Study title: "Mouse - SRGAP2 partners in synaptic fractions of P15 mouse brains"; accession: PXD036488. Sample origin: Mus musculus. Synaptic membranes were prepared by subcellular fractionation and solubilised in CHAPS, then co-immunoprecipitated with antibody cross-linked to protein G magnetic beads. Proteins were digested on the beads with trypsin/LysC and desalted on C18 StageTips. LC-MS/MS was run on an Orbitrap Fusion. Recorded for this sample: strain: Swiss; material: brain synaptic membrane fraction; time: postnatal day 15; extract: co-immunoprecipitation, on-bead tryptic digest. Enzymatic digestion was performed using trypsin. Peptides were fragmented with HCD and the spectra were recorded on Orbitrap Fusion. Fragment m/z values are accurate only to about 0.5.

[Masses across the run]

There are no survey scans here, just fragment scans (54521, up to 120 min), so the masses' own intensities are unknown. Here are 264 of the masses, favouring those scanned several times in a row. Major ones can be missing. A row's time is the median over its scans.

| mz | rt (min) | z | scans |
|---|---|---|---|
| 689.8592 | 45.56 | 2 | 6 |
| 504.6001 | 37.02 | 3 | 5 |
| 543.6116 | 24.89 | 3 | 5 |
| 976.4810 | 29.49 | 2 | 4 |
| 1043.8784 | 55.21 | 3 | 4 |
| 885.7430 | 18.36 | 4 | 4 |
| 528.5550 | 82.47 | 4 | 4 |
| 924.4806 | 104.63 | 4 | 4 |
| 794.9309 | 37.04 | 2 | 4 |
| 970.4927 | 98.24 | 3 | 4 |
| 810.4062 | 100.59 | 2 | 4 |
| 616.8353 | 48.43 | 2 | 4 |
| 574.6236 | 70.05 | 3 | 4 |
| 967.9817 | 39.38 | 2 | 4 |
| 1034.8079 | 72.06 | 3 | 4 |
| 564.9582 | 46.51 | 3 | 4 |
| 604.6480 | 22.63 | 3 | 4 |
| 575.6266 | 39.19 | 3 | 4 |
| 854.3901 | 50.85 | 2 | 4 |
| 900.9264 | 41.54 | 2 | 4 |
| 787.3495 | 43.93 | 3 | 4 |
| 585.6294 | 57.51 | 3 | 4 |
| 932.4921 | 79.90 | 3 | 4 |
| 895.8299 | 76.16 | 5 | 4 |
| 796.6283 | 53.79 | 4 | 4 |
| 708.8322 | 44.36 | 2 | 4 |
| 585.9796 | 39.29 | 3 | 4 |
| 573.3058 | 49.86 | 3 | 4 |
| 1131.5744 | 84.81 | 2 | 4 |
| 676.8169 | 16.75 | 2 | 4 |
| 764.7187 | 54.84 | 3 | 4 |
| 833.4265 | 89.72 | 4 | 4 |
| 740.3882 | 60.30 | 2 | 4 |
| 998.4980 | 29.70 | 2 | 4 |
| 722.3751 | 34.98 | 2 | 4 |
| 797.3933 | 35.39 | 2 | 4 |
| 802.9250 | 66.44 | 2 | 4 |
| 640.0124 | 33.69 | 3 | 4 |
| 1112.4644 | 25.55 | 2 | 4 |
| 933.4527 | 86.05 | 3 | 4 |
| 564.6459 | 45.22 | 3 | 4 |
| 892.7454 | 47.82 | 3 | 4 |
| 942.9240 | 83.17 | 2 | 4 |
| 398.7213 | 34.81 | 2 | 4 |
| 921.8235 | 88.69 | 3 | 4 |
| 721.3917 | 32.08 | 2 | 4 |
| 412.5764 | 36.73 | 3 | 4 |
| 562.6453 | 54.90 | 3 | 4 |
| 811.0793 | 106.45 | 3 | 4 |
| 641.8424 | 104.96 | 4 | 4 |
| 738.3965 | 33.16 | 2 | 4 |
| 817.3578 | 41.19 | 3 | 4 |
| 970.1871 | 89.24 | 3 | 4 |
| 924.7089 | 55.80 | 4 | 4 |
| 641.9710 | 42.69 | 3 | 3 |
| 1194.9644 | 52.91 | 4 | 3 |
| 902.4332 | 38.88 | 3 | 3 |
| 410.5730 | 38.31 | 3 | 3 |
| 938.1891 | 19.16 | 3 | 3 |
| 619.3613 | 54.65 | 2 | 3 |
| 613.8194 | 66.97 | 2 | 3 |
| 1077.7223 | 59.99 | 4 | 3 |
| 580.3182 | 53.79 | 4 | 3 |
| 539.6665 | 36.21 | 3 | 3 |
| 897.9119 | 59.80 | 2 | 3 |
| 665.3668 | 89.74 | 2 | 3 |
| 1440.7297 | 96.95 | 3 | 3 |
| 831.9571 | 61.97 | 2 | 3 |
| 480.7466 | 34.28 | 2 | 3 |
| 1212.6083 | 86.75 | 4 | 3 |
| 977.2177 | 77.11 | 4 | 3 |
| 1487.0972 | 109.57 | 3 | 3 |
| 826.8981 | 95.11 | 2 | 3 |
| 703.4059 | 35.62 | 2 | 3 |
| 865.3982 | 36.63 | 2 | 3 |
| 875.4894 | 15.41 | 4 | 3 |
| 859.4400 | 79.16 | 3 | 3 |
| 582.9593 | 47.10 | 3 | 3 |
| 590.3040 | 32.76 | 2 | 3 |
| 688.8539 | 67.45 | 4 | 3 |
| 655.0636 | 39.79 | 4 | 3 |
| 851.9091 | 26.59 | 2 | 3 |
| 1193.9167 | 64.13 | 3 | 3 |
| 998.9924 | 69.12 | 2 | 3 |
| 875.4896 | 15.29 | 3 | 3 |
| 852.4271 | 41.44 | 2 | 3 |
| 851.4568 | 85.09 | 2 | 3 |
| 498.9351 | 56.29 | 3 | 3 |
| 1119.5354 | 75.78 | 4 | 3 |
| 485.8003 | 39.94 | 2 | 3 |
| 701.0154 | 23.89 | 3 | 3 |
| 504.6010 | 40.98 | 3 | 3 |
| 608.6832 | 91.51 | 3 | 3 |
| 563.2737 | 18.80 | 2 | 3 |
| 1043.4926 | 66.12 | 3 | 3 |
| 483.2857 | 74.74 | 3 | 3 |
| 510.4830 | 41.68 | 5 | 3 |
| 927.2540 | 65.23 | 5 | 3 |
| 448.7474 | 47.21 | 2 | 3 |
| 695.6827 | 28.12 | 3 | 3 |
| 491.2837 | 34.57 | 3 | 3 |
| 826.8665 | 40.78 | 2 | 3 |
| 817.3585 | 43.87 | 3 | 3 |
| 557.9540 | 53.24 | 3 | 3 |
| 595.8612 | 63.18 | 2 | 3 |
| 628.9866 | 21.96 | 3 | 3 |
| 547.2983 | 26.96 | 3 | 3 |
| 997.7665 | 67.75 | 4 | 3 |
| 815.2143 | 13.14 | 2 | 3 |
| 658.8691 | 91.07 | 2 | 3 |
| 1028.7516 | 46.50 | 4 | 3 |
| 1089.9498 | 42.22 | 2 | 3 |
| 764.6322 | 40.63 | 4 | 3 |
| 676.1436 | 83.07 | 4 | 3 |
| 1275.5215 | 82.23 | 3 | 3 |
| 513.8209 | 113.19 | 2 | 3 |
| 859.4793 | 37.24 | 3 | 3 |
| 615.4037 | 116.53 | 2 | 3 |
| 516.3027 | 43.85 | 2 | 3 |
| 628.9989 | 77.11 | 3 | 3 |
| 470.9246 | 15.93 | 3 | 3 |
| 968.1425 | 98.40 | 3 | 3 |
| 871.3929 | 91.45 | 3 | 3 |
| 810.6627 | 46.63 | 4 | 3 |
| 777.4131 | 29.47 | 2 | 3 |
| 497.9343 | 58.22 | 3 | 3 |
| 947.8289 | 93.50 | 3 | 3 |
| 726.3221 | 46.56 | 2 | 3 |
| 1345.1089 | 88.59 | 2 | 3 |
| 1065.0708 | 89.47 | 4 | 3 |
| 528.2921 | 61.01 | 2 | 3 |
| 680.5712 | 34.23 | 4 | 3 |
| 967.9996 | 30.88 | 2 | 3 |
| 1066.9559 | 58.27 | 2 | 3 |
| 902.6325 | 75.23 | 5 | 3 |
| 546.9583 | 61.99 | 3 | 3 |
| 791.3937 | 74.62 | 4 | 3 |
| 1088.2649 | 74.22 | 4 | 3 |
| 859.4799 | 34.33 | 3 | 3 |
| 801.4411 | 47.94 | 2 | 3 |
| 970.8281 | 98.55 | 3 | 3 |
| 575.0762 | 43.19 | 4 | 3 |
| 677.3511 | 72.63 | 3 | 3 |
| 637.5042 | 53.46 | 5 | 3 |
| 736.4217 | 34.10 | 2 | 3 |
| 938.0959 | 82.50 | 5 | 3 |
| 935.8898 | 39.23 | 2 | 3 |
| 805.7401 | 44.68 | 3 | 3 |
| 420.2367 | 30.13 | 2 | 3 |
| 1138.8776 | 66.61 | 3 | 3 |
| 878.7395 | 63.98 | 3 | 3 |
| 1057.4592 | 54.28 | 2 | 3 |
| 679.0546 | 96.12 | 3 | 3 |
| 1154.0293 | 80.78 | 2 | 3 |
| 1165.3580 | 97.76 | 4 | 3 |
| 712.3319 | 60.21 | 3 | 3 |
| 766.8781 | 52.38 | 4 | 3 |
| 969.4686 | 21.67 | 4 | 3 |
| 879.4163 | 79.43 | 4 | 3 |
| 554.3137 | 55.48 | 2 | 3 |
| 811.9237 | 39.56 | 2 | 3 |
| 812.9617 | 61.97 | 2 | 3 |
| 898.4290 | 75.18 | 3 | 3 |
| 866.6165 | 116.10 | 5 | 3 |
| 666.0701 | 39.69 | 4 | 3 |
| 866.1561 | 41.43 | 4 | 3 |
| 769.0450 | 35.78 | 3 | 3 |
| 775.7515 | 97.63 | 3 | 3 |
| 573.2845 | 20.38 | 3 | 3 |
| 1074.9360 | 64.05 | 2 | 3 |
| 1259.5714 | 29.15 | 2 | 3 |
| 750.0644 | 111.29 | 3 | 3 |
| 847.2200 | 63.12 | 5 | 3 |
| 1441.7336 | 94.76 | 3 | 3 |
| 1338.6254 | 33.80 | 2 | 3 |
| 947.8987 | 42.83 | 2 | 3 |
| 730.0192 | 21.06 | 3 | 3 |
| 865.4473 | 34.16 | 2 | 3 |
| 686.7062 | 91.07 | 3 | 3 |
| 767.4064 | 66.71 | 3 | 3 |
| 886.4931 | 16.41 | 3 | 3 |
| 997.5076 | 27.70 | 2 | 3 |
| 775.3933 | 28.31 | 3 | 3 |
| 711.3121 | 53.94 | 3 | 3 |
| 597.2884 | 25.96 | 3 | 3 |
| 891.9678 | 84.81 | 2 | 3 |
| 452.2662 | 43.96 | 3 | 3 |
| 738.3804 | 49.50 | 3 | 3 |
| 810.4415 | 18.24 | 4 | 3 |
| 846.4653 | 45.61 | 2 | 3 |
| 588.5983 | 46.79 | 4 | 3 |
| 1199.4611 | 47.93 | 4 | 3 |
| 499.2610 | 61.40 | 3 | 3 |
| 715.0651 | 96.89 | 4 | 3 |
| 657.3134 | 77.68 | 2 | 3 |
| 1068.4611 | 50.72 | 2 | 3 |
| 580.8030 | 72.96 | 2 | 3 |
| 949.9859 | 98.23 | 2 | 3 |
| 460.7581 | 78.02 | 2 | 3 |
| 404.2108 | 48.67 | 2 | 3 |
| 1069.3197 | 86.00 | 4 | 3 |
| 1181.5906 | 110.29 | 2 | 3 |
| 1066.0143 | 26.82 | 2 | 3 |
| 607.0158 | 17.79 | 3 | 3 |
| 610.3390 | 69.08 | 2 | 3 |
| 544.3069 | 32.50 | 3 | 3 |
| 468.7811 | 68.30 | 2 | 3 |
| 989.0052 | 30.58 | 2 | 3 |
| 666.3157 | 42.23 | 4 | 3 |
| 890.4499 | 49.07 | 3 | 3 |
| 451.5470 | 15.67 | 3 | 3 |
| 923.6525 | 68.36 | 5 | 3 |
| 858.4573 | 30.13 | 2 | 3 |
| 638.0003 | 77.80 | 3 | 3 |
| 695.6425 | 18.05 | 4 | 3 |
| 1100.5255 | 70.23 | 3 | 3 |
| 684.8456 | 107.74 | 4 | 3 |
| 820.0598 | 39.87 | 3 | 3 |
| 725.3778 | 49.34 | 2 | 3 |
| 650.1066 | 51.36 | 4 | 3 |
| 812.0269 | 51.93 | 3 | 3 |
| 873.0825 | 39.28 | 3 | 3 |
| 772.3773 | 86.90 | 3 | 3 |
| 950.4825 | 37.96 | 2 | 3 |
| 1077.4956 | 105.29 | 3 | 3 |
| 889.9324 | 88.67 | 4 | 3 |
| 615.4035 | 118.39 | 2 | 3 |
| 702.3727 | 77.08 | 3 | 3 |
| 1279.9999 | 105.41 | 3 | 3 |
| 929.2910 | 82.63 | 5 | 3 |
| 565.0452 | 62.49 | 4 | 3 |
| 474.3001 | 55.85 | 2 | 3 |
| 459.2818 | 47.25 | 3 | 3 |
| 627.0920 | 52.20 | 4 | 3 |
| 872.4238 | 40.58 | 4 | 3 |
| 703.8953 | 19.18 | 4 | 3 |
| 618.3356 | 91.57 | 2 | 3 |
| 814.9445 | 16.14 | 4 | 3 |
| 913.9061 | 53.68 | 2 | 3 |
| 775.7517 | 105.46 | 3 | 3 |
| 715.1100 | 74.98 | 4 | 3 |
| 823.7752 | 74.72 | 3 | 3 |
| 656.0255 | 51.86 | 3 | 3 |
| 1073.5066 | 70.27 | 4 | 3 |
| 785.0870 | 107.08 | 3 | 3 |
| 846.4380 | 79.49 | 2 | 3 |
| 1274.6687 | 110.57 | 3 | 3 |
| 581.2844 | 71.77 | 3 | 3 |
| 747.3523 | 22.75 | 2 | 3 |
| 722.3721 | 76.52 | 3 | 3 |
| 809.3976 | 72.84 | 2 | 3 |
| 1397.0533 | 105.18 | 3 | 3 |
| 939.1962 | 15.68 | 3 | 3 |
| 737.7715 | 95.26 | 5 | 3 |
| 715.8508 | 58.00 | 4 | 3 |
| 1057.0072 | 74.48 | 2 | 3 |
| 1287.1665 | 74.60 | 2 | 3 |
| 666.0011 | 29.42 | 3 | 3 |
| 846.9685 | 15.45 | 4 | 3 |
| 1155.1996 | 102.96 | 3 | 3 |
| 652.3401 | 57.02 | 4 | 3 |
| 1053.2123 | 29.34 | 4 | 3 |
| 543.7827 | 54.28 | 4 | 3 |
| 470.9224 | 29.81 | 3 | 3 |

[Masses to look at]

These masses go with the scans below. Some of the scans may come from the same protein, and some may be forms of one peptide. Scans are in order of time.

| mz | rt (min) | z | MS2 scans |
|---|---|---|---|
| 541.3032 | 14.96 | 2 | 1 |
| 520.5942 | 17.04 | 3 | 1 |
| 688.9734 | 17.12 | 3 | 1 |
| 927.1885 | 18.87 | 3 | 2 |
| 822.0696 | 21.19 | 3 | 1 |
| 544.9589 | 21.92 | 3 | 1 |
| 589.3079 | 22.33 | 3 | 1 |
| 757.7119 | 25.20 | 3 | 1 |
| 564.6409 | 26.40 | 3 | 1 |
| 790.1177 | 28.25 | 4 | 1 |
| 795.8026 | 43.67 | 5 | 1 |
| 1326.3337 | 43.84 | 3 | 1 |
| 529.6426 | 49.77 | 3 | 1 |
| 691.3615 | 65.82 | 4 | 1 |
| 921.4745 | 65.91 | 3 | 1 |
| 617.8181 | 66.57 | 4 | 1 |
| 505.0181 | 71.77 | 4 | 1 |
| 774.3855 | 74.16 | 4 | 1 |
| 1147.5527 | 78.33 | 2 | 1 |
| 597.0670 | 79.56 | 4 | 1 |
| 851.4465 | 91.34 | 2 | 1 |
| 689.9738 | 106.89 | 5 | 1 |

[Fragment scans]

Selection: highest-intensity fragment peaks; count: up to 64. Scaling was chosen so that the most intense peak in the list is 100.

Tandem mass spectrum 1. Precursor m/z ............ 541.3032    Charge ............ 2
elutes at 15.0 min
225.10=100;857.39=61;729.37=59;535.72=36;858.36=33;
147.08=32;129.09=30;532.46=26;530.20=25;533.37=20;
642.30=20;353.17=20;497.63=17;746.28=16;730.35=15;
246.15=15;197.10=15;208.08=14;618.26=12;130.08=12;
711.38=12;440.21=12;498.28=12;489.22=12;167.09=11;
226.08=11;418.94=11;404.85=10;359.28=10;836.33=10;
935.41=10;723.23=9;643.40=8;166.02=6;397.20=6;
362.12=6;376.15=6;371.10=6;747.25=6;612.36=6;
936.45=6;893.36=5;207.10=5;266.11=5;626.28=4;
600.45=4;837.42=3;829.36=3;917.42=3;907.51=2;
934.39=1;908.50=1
Leading candidate: SHKSPADIVK (0.99)
Ions assigned: 129.09 y1-18, 147.08 y1, 197.10 a2, 207.10 b2-18, 208.08 b2-17, 225.10 b2, 246.15 y2, 353.17 b3, 359.28 y3, 362.12 b7^2, 440.21 b4, 498.28 y9^2, 532.46 precursor-18^2, 642.30 y6, 643.40 y6 13C, 711.38 y7-18, 723.23 b7, 729.37 y7, 730.35 y7 13C, 836.33 b8, 837.42 b8 13C, 857.39 y8, 858.36 y8 13C, 907.51 a9, 917.42 b9-18, 935.41 b9, 936.45 b9 13C

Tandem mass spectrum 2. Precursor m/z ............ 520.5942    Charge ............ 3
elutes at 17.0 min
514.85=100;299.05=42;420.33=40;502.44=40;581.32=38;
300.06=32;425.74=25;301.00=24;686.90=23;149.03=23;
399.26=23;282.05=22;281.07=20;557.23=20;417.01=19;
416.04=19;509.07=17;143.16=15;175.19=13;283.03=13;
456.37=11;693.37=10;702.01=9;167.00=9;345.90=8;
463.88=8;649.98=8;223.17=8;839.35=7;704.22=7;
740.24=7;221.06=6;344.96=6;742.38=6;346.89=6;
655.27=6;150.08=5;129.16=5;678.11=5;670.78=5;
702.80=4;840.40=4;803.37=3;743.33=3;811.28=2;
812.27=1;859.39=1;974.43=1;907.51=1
Leading candidate: GLDRDFVSRDHSR (0.99)
Ions assigned: 143.16 a2, 175.19 y1, 399.26 y3, 425.74 y10^3, 502.44 y8^2, 514.85 precursor-18^3, 557.23 b5, 581.32 b10^2, 649.98 b11^2, 693.37 b12^2, 704.22 b6, 803.37 b7, 839.35 y7-17, 840.40 y7-17 13C

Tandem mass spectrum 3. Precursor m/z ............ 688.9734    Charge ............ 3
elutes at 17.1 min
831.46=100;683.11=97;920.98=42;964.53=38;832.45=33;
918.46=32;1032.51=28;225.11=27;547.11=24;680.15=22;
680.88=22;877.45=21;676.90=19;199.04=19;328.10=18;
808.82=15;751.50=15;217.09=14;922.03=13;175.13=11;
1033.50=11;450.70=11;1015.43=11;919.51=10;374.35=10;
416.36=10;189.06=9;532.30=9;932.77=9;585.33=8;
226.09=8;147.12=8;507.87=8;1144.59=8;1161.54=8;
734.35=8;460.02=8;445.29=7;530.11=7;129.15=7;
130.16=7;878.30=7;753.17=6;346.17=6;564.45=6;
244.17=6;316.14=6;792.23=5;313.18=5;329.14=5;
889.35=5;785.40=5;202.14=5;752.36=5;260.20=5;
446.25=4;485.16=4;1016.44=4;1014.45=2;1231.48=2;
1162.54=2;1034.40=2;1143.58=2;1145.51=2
Leading candidate: HSSHDMLSHSWEGNRER (0.99)
Ions assigned: 175.13 y1, 225.11 b2, 316.14 y5^2, 507.87 b9-18^2, 676.90 y11-18^2, 683.11 precursor-18^3, 751.50 y12^2, 808.82 y13^2, 877.45 y14^2, 920.98 y15^2, 964.53 y16^2, 1014.45 b9-18, 1032.51 b9

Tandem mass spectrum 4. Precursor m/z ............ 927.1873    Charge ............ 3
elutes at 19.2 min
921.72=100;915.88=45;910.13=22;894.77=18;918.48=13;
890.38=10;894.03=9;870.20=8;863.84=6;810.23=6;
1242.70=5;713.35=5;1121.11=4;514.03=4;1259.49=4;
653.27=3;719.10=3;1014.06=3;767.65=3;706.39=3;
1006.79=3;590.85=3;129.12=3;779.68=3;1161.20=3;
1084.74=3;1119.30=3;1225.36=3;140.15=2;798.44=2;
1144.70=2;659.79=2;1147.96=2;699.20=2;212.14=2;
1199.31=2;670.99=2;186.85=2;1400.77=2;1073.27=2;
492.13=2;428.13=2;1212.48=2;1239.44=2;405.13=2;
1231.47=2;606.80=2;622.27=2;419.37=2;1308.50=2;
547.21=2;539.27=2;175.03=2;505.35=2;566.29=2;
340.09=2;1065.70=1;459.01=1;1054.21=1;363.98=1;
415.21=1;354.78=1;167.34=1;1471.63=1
Leading candidate: none found

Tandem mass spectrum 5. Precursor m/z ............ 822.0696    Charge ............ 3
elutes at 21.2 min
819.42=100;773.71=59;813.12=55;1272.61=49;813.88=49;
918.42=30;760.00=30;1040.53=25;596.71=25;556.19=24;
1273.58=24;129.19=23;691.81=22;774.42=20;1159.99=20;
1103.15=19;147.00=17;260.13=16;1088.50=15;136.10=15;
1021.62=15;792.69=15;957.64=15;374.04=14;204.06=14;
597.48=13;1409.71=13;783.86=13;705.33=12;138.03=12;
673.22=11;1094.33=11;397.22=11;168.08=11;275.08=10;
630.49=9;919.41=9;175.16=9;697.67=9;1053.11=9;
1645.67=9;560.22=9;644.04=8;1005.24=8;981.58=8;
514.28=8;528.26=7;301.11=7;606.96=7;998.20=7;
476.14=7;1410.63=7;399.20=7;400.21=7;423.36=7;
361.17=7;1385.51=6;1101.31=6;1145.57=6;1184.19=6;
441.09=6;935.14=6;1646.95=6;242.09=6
Leading candidate: SSSEPSRVGVNGDHHVPGNQYLK (0.90)
Ions assigned: 136.10 imm. Y, 147.00 y1 or a2, 175.16 b2, 242.09 y2-18, 260.13 y2, 423.36 y3, 528.26 y9^2, 596.71 y10^2, 705.33 b14^2 or y6-17, 773.71 b15^2 or b22^3, 819.42 y7, 918.42 y8, 919.41 y8 13C, 957.64 b19^2, 1021.62 b20^2, 1103.15 b21^2, 1145.57 y21^2, 1159.99 b22^2, 1272.61 b13, 1273.58 b13 13C, 1409.71 b14, 1410.63 b14 13C, 1645.67 b16

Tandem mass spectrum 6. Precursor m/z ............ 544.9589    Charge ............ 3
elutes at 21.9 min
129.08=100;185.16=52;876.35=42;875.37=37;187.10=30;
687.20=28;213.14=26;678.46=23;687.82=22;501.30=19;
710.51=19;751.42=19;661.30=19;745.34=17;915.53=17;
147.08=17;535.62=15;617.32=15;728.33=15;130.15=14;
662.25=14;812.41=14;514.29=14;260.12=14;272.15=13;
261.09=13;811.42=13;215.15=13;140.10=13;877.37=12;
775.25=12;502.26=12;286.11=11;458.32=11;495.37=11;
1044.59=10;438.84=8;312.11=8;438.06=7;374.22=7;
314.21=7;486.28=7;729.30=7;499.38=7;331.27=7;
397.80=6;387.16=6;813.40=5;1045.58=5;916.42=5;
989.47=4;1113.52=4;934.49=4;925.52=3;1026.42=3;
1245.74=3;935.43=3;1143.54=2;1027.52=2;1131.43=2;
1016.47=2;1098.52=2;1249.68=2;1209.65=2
Leading candidate: MKETVEGLQDKLNK (0.99)
Ions assigned: 129.08 y1-18, 147.08 y1, 260.12 b2, 261.09 y2, 374.22 y3, 458.32 y8^2 or b12^3, 501.30 y13^3, 502.26 y4, 617.32 y5, 687.82 y12^2, 728.33 y6-17, 729.30 y6-17 13C, 745.34 y6, 751.42 y13^2, 775.25 b7, 915.53 y8, 916.42 y8 13C, 1016.47 b9, 1044.59 y9, 1045.58 y9 13C, 1113.52 b10-18, 1131.43 b10, 1143.54 y10

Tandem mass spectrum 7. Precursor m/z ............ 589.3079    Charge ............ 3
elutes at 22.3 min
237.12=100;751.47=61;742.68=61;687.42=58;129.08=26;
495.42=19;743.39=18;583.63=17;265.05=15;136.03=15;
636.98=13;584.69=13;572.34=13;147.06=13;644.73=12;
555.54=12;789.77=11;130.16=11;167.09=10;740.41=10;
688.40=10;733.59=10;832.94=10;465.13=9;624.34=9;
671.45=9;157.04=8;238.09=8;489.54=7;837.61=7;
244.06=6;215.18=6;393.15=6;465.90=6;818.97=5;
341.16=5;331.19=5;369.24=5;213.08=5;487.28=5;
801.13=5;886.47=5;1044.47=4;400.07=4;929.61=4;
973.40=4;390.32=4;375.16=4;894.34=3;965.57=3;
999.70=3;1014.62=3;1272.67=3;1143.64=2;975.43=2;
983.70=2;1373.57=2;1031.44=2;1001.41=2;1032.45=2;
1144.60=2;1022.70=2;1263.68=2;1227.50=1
Leading candidate: TYQTEVDKLRAANEK (0.99)
Ions assigned: 129.08 y1-18, 136.03 imm. Y, 147.06 y1, 237.12 a2, 265.05 b2, 375.16 b3-18, 390.32 y3, 393.15 b3, 465.13 y8^2, 495.42 y13-18^3, 572.34 y10^2, 583.63 precursor-18^3, 636.98 y11^2, 644.73 b11-18^2 or b11-17^2, 671.45 y6-17, 687.42 y12^2, 751.47 y13^2, 832.94 y14^2, 929.61 y8, 965.57 b8, 1044.47 y9, 1143.64 y10, 1144.60 y10 13C, 1272.67 y11, 1373.57 y12

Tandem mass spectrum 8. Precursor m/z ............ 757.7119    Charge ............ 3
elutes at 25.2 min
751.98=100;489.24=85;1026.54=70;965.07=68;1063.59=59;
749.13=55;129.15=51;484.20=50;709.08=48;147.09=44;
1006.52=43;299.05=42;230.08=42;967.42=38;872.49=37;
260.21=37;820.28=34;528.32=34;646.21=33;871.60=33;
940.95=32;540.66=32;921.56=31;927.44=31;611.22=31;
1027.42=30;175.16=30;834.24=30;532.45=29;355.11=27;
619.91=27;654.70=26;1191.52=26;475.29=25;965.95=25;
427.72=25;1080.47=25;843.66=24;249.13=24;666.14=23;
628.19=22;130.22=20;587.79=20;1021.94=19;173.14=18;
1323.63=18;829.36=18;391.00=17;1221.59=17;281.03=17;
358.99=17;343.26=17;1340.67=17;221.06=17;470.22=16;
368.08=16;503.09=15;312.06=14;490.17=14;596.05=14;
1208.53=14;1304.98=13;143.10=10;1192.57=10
Leading candidate: EHQRDSTLLQDKYEHMLK (0.99)
Ions assigned: 129.15 y1-18, 147.09 y1, 249.13 b2-18, 260.21 y2, 427.72 b7^2, 484.20 b8^2, 528.32 y4, 532.45 y8^2 or b9-17^2, 540.66 b9^2, 587.79 y9-17^2 or y9-18^2, 666.14 b5, 751.98 precursor-18^3, 820.28 y6, 872.49 b14^2, 940.95 b15^2, 967.42 b8, 1006.52 b16^2, 1063.59 y8, 1080.47 b9, 1191.52 y9, 1192.57 y9 13C, 1208.53 b10, 1323.63 b11

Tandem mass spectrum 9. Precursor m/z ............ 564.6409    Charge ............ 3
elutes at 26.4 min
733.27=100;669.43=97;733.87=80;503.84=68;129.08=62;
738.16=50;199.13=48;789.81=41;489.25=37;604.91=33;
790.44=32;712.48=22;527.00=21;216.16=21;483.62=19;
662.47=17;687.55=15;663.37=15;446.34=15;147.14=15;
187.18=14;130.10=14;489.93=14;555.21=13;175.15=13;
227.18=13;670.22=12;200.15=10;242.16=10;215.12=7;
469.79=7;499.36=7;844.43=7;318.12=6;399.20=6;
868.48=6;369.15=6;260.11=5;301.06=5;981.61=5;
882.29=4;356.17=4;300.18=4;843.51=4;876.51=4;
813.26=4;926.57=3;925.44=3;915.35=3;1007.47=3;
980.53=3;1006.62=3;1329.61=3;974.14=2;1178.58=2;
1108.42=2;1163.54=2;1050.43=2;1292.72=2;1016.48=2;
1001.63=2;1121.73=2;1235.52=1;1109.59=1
Leading candidate: ILKESDDRFSNVIR (0.99)
Ions assigned: 175.15 y1, 199.13 a2, 227.18 b2, 446.34 y7^2, 489.25 y12^3, 503.84 y8^2, 527.00 y13^3, 604.91 y10^2, 669.43 y11^2, 733.27 y12^2, 789.81 y13^2, 1006.62 y8

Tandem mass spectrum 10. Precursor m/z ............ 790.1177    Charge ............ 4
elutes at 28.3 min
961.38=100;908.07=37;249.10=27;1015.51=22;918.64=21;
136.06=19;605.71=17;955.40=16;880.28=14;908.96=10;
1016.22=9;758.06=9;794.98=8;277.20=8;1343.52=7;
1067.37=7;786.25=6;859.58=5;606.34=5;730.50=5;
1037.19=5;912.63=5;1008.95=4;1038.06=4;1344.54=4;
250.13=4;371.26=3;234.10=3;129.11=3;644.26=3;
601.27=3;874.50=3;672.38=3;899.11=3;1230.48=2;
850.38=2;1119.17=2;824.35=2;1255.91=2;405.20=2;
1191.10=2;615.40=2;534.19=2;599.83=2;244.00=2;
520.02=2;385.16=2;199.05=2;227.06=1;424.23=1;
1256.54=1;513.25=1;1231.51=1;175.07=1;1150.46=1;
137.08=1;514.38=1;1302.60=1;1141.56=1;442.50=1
Leading candidate: LYQDTRGSYGSDPEEEEYRQQLAAHSK (0.99)
Ions assigned: 129.11 y1-18, 136.06 imm. Y, 234.10 y2, 249.10 a2, 277.20 b2, 371.26 y3, 405.20 b3, 601.27 y10^2, 605.71 y15^3 or b11-18^2, 644.26 y16^3, 672.38 b12^2, 730.50 y12^2, 794.98 y13^2, 859.58 y14^2, 880.28 y23^3, 899.11 y15-18^2, 908.07 y15^2, 918.64 y24^3, 955.40 y25-18^3, 961.38 y25^3, 1008.95 y17^2, 1015.51 y26^3, 1067.37 b9-17, 1119.17 y19^2, 1343.52 b12, 1344.54 b12 13C

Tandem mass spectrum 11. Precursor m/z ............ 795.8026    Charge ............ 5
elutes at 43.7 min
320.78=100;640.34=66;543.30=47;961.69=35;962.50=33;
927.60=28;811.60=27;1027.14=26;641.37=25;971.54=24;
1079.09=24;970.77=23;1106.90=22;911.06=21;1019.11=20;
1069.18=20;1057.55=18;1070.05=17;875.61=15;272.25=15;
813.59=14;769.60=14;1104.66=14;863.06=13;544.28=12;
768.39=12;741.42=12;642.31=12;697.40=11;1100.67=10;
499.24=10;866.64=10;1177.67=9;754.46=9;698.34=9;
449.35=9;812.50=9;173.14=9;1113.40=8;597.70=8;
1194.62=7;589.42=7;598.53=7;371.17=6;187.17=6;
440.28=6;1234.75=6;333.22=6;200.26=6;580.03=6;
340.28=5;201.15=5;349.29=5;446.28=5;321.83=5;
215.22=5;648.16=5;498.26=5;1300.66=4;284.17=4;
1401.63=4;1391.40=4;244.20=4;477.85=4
Leading candidate: LTRQPTAEGSGSDTHSVESLTAQNLSLHSGTATPPLTGR (0.99)
Ions assigned: 187.17 a2, 215.22 b2, 272.25 y5^2, 320.78 y6^2, 333.22 y3, 349.29 b6^2, 371.17 b3, 446.28 y4, 449.35 b8^2, 477.85 b9^2, 499.24 b4, 543.30 y5, 544.28 y5 13C, 640.34 y6, 641.37 y6 13C, 697.40 b6, 741.42 y7, 754.46 y15^2, 768.39 b7, 811.60 y16^2, 813.59 b16^2, 863.06 b17^2, 875.61 y17^2, 911.06 y18^2, 927.60 b18^2, 961.69 y19^2, 970.77 b19^2 or y10, 1057.55 y11, 1069.18 b21-18^2, 1079.09 b32^3, 1104.66 b22-18^2, 1113.40 b22^2, 1177.67 b23^2 or y12-17, 1194.62 y12, 1234.75 b24^2, 1300.66 b13, 1391.40 b27^2, 1401.63 b14

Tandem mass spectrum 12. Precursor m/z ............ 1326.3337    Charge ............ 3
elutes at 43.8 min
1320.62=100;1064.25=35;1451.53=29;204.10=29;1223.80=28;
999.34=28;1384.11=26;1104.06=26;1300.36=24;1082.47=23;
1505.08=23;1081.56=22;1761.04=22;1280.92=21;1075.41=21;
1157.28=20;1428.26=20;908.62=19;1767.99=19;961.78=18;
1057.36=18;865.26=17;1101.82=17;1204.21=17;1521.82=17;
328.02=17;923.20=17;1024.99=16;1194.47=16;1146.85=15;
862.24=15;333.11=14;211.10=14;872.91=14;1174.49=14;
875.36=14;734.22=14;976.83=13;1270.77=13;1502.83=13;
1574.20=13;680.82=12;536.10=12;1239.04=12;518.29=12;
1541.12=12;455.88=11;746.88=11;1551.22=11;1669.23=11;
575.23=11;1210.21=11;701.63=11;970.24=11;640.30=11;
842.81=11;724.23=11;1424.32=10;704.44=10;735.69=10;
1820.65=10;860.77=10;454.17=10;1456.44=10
Leading candidate: LTRQPTAEGSGSDTHSVESLTAQNLSLHSGTATPPLTGR via the M+2 peak (0.90)
Ions assigned: 333.11 y3, 640.30 y6, 701.63 b14^2, 961.78 y19^2, 1057.36 y11, 1064.25 y32-18^3 or y32-17^3, 1081.56 b11-17, 1194.47 y12, 1210.21 y24-18^2

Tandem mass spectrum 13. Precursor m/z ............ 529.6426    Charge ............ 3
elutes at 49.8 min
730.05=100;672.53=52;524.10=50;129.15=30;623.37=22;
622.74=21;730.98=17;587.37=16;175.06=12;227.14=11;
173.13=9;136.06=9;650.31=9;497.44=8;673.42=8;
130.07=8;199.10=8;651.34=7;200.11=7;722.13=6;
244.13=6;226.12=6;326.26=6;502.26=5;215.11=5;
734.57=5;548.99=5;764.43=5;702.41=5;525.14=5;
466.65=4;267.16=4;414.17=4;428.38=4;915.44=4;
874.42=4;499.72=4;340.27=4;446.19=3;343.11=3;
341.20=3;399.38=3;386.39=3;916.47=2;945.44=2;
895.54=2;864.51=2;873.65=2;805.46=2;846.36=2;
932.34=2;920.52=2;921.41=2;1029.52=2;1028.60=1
Leading candidate: KDVAQIFNNILRR (0.99)
Ions assigned: 175.06 y1, 226.12 b2-18, 227.14 b2-17, 244.13 b2, 326.26 b3-17, 343.11 b3, 414.17 b4, 587.37 y9^2, 622.74 y10^2, 672.53 y11^2, 730.05 y12^2

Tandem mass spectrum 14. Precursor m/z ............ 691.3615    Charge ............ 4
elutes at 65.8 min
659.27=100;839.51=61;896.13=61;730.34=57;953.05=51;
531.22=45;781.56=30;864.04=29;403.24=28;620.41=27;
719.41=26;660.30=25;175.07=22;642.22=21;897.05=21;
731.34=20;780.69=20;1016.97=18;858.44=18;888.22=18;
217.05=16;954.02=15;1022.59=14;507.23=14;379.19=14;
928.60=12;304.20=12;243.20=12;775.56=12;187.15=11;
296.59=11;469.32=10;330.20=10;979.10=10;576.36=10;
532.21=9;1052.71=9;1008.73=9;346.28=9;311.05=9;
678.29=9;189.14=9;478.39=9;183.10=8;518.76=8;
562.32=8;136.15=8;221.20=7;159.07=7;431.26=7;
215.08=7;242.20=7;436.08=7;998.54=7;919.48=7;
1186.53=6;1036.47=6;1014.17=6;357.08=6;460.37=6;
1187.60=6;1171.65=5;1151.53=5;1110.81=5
Leading candidate: LQHQLVSTEDALRDALNQAQQVER (0.99)
Ions assigned: 175.07 y1, 242.20 b2, 304.20 y2, 330.20 y5^2, 379.19 b3, 403.24 y3, 507.23 b4, 518.76 b9^2, 531.22 y4, 532.21 y4 13C, 576.36 b10^2 or y15^3, 620.41 b5, 642.22 y5-17, 659.27 y5, 660.30 y5 13C, 719.41 b6, 730.34 y6, 731.34 y6 13C, 839.51 b15^2, 858.44 y7, 864.04 y15^2, 896.13 b16^2, 919.48 y16-18^2, 928.60 y16^2, 953.05 b17^2, 979.10 y17^2, 1016.97 b18^2, 1022.59 y18^2, 1036.47 b9, 1052.71 b19^2, 1151.53 b10, 1171.65 b21-18^2

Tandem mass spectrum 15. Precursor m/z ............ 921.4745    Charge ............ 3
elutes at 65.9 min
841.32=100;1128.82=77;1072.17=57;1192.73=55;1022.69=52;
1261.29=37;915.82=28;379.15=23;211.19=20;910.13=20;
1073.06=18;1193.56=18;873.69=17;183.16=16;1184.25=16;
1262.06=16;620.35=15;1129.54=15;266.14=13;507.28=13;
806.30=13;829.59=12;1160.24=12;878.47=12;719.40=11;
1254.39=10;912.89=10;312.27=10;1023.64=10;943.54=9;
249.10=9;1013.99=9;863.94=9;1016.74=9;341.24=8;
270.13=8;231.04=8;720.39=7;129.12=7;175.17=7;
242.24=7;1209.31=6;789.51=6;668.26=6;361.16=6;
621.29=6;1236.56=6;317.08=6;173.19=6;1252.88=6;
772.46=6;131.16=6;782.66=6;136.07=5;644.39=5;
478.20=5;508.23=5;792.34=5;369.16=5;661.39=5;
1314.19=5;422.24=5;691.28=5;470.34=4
The same neutral mass as scan 14, at another charge and at about the same time. The peaks in common include scan 14's b2, b3, b4, b5, b6, y1, y15^2 and y18^2.
Leading candidate: LQHQLVSTEDALRDALNQAQQVER (0.90)
Ions assigned: 175.17 y1, 242.24 b2, 266.14 y4^2, 361.16 b3-18, 379.15 b3, 507.28 b4, 508.23 b4 13C, 620.35 b5, 621.29 b5 13C, 668.26 b12^2, 719.40 b6, 806.30 y14^2 or b7, 841.32 y22^3, 863.94 y15^2, 915.82 precursor-18^3, 1013.99 y18-17^2 or y18-18^2, 1022.69 y18^2, 1072.17 y19^2, 1128.82 y20^2, 1192.73 y21^2, 1261.29 y22^2

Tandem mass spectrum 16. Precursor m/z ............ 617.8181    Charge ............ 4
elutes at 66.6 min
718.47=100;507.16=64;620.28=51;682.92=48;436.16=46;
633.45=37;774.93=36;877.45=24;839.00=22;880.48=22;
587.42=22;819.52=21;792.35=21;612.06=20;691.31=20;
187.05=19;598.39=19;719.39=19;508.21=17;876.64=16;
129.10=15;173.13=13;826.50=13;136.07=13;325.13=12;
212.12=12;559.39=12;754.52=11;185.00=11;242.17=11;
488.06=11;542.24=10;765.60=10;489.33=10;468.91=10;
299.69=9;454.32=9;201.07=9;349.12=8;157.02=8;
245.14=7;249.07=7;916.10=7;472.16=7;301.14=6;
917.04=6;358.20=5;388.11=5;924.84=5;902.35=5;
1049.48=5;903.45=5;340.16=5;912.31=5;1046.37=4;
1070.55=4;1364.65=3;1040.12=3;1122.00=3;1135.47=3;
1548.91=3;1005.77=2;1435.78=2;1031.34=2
Leading candidate: SGFHLEQHLSEVALQTALASSSR (0.99)
Ions assigned: 157.02 y1-18, 349.12 y3, 436.16 y4, 468.91 b8^2, 507.16 y5, 508.21 y5 13C, 542.24 b5, 620.28 y6, 633.45 b11^2, 682.92 b12^2, 691.31 y7, 718.47 b13^2, 774.93 b14^2, 792.35 y8, 826.50 y16-18^2, 839.00 b15^2, 880.48 b16-18^2, 902.35 y9-18, 916.10 b17-18^2, 924.84 b17^2, 1049.48 b9, 1364.65 b12, 1435.78 b13, 1548.91 b14

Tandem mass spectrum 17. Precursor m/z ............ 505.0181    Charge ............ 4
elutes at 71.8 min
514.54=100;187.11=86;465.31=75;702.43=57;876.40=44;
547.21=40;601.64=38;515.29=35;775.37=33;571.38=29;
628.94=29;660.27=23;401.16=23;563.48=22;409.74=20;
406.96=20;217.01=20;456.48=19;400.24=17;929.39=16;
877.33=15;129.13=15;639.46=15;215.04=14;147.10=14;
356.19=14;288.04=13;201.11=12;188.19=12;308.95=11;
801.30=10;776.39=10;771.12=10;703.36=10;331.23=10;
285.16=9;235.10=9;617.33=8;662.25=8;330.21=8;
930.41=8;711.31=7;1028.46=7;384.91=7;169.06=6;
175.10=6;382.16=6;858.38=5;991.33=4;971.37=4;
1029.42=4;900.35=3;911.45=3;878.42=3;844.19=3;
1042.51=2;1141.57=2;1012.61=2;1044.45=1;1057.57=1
Leading candidate: TLDFHFDISETPIIGRR (0.99)
Ions assigned: 175.10 y1, 187.11 a2, 215.04 b2, 330.21 b3, 331.23 y2, 356.19 y6^2, 406.96 y7^2, 514.54 y13^3 or y9^2, 563.48 y14^3, 571.38 y10^2, 601.64 y15^3, 628.94 y11^2, 639.46 y16^3, 702.43 y12^2 or b12^2, 711.31 y6, 771.12 y13^2, 844.19 b15^2, 858.38 b7-18, 876.40 b7, 877.33 b7 13C, 971.37 b8-18, 1028.46 y9, 1029.42 y9 13C, 1141.57 y10

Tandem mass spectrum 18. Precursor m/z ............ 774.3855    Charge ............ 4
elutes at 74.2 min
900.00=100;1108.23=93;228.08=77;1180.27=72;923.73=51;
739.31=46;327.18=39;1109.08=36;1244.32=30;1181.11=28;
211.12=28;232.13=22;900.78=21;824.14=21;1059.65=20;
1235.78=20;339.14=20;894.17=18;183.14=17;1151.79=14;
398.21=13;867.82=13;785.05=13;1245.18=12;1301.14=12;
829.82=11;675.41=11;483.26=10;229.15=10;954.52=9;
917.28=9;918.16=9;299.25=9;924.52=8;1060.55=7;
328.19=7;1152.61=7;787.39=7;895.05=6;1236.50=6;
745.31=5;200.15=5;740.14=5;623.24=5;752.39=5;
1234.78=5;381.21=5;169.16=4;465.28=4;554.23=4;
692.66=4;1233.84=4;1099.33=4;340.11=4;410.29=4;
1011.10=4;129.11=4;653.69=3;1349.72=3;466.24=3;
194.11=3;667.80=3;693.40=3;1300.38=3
Leading candidate: VQVAPLQGSPPLSHDDRGFEVIEEFDGR (0.99)
Ions assigned: 200.15 a2, 211.12 b2-17, 228.08 b2, 232.13 y2, 299.25 a3, 327.18 b3, 381.21 b4-17, 398.21 b4, 623.24 y5, 739.31 y19^3, 752.39 y6, 785.05 y13^2, 829.82 y22^3, 867.82 b24^3 or y23^3, 923.73 y25^3, 954.52 y16^2, 1011.10 y17^2, 1059.65 y18^2, 1108.23 y19^2, 1151.79 y20^2, 1180.27 y21^2, 1236.50 b23^2, 1244.32 y22^2

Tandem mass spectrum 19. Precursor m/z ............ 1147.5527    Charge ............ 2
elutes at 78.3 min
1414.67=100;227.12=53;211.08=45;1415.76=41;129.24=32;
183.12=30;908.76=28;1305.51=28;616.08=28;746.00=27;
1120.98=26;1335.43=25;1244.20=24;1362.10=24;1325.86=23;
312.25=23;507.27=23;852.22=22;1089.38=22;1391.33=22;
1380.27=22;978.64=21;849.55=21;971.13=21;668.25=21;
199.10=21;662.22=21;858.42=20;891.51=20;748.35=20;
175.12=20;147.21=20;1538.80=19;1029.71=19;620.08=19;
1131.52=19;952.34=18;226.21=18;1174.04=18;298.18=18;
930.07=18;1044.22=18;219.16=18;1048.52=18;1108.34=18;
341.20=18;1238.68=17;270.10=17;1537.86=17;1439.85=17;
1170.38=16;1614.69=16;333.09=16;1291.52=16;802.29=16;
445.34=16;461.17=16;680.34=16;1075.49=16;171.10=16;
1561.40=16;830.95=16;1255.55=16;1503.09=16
Leading candidate: M[Oxidation]ANFEASLPDINNLQISEGSK (0.90)
Ions assigned: 129.24 y1-18, 147.21 y1, 219.16 b2, 333.09 b3, 507.27 y5, 620.08 y6, 662.22 b6-18, 680.34 b6, 748.35 y7, 852.22 a8, 1075.49 b10-17, 1089.38 y10, 1414.67 y13, 1415.76 y13 13C, 1614.69 y15

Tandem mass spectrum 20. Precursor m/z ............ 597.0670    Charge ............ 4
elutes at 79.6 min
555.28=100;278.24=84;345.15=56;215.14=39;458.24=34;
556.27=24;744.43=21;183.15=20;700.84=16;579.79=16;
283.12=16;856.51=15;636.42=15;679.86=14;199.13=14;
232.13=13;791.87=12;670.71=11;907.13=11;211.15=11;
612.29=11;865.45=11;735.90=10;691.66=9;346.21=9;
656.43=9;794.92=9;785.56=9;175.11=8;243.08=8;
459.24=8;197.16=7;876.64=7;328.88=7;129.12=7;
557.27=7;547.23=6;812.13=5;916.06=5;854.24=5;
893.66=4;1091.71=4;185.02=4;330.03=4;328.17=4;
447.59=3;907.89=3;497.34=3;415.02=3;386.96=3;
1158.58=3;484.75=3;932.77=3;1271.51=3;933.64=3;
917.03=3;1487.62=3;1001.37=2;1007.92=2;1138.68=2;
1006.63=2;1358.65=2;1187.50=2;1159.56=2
Leading candidate: ELPGKTLDFHFDISETPIIGR (0.99)
Ions assigned: 175.11 y1, 199.13 b4^2, 215.14 a2, 232.13 y2, 243.08 b2, 278.24 y5^2, 328.17 y3-17, 328.88 y6^2, 345.15 y3, 458.24 y4, 459.24 y4 13C, 497.34 a5, 555.28 y5, 556.27 y5 13C, 656.43 y6, 691.66 b12-18^2, 700.84 b12^2, 785.56 y7, 791.87 b14-18^2, 856.51 b15-18^2, 865.45 b15^2, 907.13 b16-18^2, 916.06 b16^2, 1001.37 b9, 1138.68 b10

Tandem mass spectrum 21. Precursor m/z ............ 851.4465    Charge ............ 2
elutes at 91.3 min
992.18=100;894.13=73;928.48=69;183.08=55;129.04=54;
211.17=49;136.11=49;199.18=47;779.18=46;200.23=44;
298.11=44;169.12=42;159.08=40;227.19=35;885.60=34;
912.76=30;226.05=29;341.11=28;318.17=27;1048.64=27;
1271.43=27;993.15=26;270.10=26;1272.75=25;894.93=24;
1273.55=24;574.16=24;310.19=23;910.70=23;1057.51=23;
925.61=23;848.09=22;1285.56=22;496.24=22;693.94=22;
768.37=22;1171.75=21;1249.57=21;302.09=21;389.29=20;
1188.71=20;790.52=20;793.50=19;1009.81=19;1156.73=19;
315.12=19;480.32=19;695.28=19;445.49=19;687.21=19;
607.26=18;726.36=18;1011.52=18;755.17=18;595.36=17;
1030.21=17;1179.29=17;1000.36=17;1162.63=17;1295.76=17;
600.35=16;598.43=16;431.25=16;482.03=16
Leading candidate: none found

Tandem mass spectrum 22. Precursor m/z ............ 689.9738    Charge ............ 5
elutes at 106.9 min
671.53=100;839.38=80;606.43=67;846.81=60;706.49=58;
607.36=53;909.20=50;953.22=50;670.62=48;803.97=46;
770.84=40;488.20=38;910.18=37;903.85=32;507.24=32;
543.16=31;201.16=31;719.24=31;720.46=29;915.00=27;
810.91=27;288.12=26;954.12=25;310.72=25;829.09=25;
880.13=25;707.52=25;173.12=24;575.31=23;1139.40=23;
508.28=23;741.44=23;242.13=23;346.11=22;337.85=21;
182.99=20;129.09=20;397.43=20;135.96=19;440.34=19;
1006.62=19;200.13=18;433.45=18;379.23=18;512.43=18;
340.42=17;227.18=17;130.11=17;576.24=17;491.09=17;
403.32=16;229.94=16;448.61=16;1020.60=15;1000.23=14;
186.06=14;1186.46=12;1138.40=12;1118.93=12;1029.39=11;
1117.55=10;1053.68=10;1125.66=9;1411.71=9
Leading candidate: LQHQLVSTEDALRDALNQAQQVERLVEALR via the M+2 peak (0.90)
Ions assigned: 242.13 b2, 288.12 y2, 310.72 b5^2, 379.23 b3, 488.20 y4, 507.24 b4, 543.16 y9^2, 706.49 y12^2, 719.24 b6, 741.44 y19^3, 803.97 b14^2, 839.38 b15^2, 846.81 y22^3, 880.13 y23^3, 909.20 y24^3, 953.22 b17^2 or b25^3, 1029.39 b27^3, 1411.71 y12

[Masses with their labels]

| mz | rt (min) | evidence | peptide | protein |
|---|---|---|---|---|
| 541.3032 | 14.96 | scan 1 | SHKSPADIVK | Cab39 |
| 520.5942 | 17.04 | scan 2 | GLDRDFVSRDHSR | Tjp2 |
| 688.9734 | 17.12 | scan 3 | HSSHDMLSHSWEGNRER | Tjp2 |
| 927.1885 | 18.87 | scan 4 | unassigned | - |
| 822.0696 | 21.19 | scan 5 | SSSEPSRVGVNGDHHVPGNQYLK | Plppr4 |
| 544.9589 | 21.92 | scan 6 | MKETVEGLQDKLNK | Clip2 |
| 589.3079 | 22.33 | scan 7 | TYQTEVDKLRAANEK | Clip2 |
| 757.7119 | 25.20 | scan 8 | EHQRDSTLLQDKYEHMLK | Clip2 |
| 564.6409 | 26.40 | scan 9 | ILKESDDRFSNVIR | Fry |
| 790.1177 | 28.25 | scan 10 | LYQDTRGSYGSDPEEEEYRQQLAAHSK | Tjp2 |
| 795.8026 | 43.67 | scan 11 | LTRQPTAEGSGSDTHSVESLTAQNLSLHSGTATPPLTGR | Clip2 |
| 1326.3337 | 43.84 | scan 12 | LTRQPTAEGSGSDTHSVESLTAQNLSLHSGTATPPLTGR via the M+2 peak | Clip2 |
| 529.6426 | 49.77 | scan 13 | KDVAQIFNNILRR | Cab39 |
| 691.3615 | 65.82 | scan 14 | LQHQLVSTEDALRDALNQAQQVER | Clip2 |
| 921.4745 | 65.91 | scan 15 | LQHQLVSTEDALRDALNQAQQVER | Clip2 |
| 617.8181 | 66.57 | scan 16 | SGFHLEQHLSEVALQTALASSSR | Fry |
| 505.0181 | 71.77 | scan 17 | TLDFHFDISETPIIGRR | Fry |
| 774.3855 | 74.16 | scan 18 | VQVAPLQGSPPLSHDDRGFEVIEEFDGR | Tjp2 |
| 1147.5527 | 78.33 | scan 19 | M[Oxidation]ANFEASLPDINNLQISEGSK | Fry |
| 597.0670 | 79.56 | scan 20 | ELPGKTLDFHFDISETPIIGR | Fry |
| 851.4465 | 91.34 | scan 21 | unassigned | - |
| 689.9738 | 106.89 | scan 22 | LQHQLVSTEDALRDALNQAQQVERLVEALR via the M+2 peak | Clip2 |

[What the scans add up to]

- Scans 1 and 13: 2 peptides of Calcium-binding protein 39 (Cab39, Q06138). These scans cover residues 8-17 and 96-108 of its 341 residues.
- Scans 2, 3, 10 and 18: 4 peptides of Tight junction protein 2 (Tjp2, Q9Z0U1). These scans cover residues 99-126, 138-154, 198-210 and 1126-1152 of its 1167 residues.
- Scans 6, 7, 8, 11, 12, 14, 15 and 22: 6 peptides of CAP-Gly domain-containing linker protein 2 (Clip2, Q9Z0H8). These scans cover residues 146-184, 556-588, 822-835 and 987-1016 of its 1047 residues.
- Scans 9, 16, 17, 19 and 20: 5 peptides of Protein furry homolog (Fry, E9Q8I9). These scans cover residues 1554-1567, 1842-1864, 2330-2351 and 2580-2600 of its 3020 residues.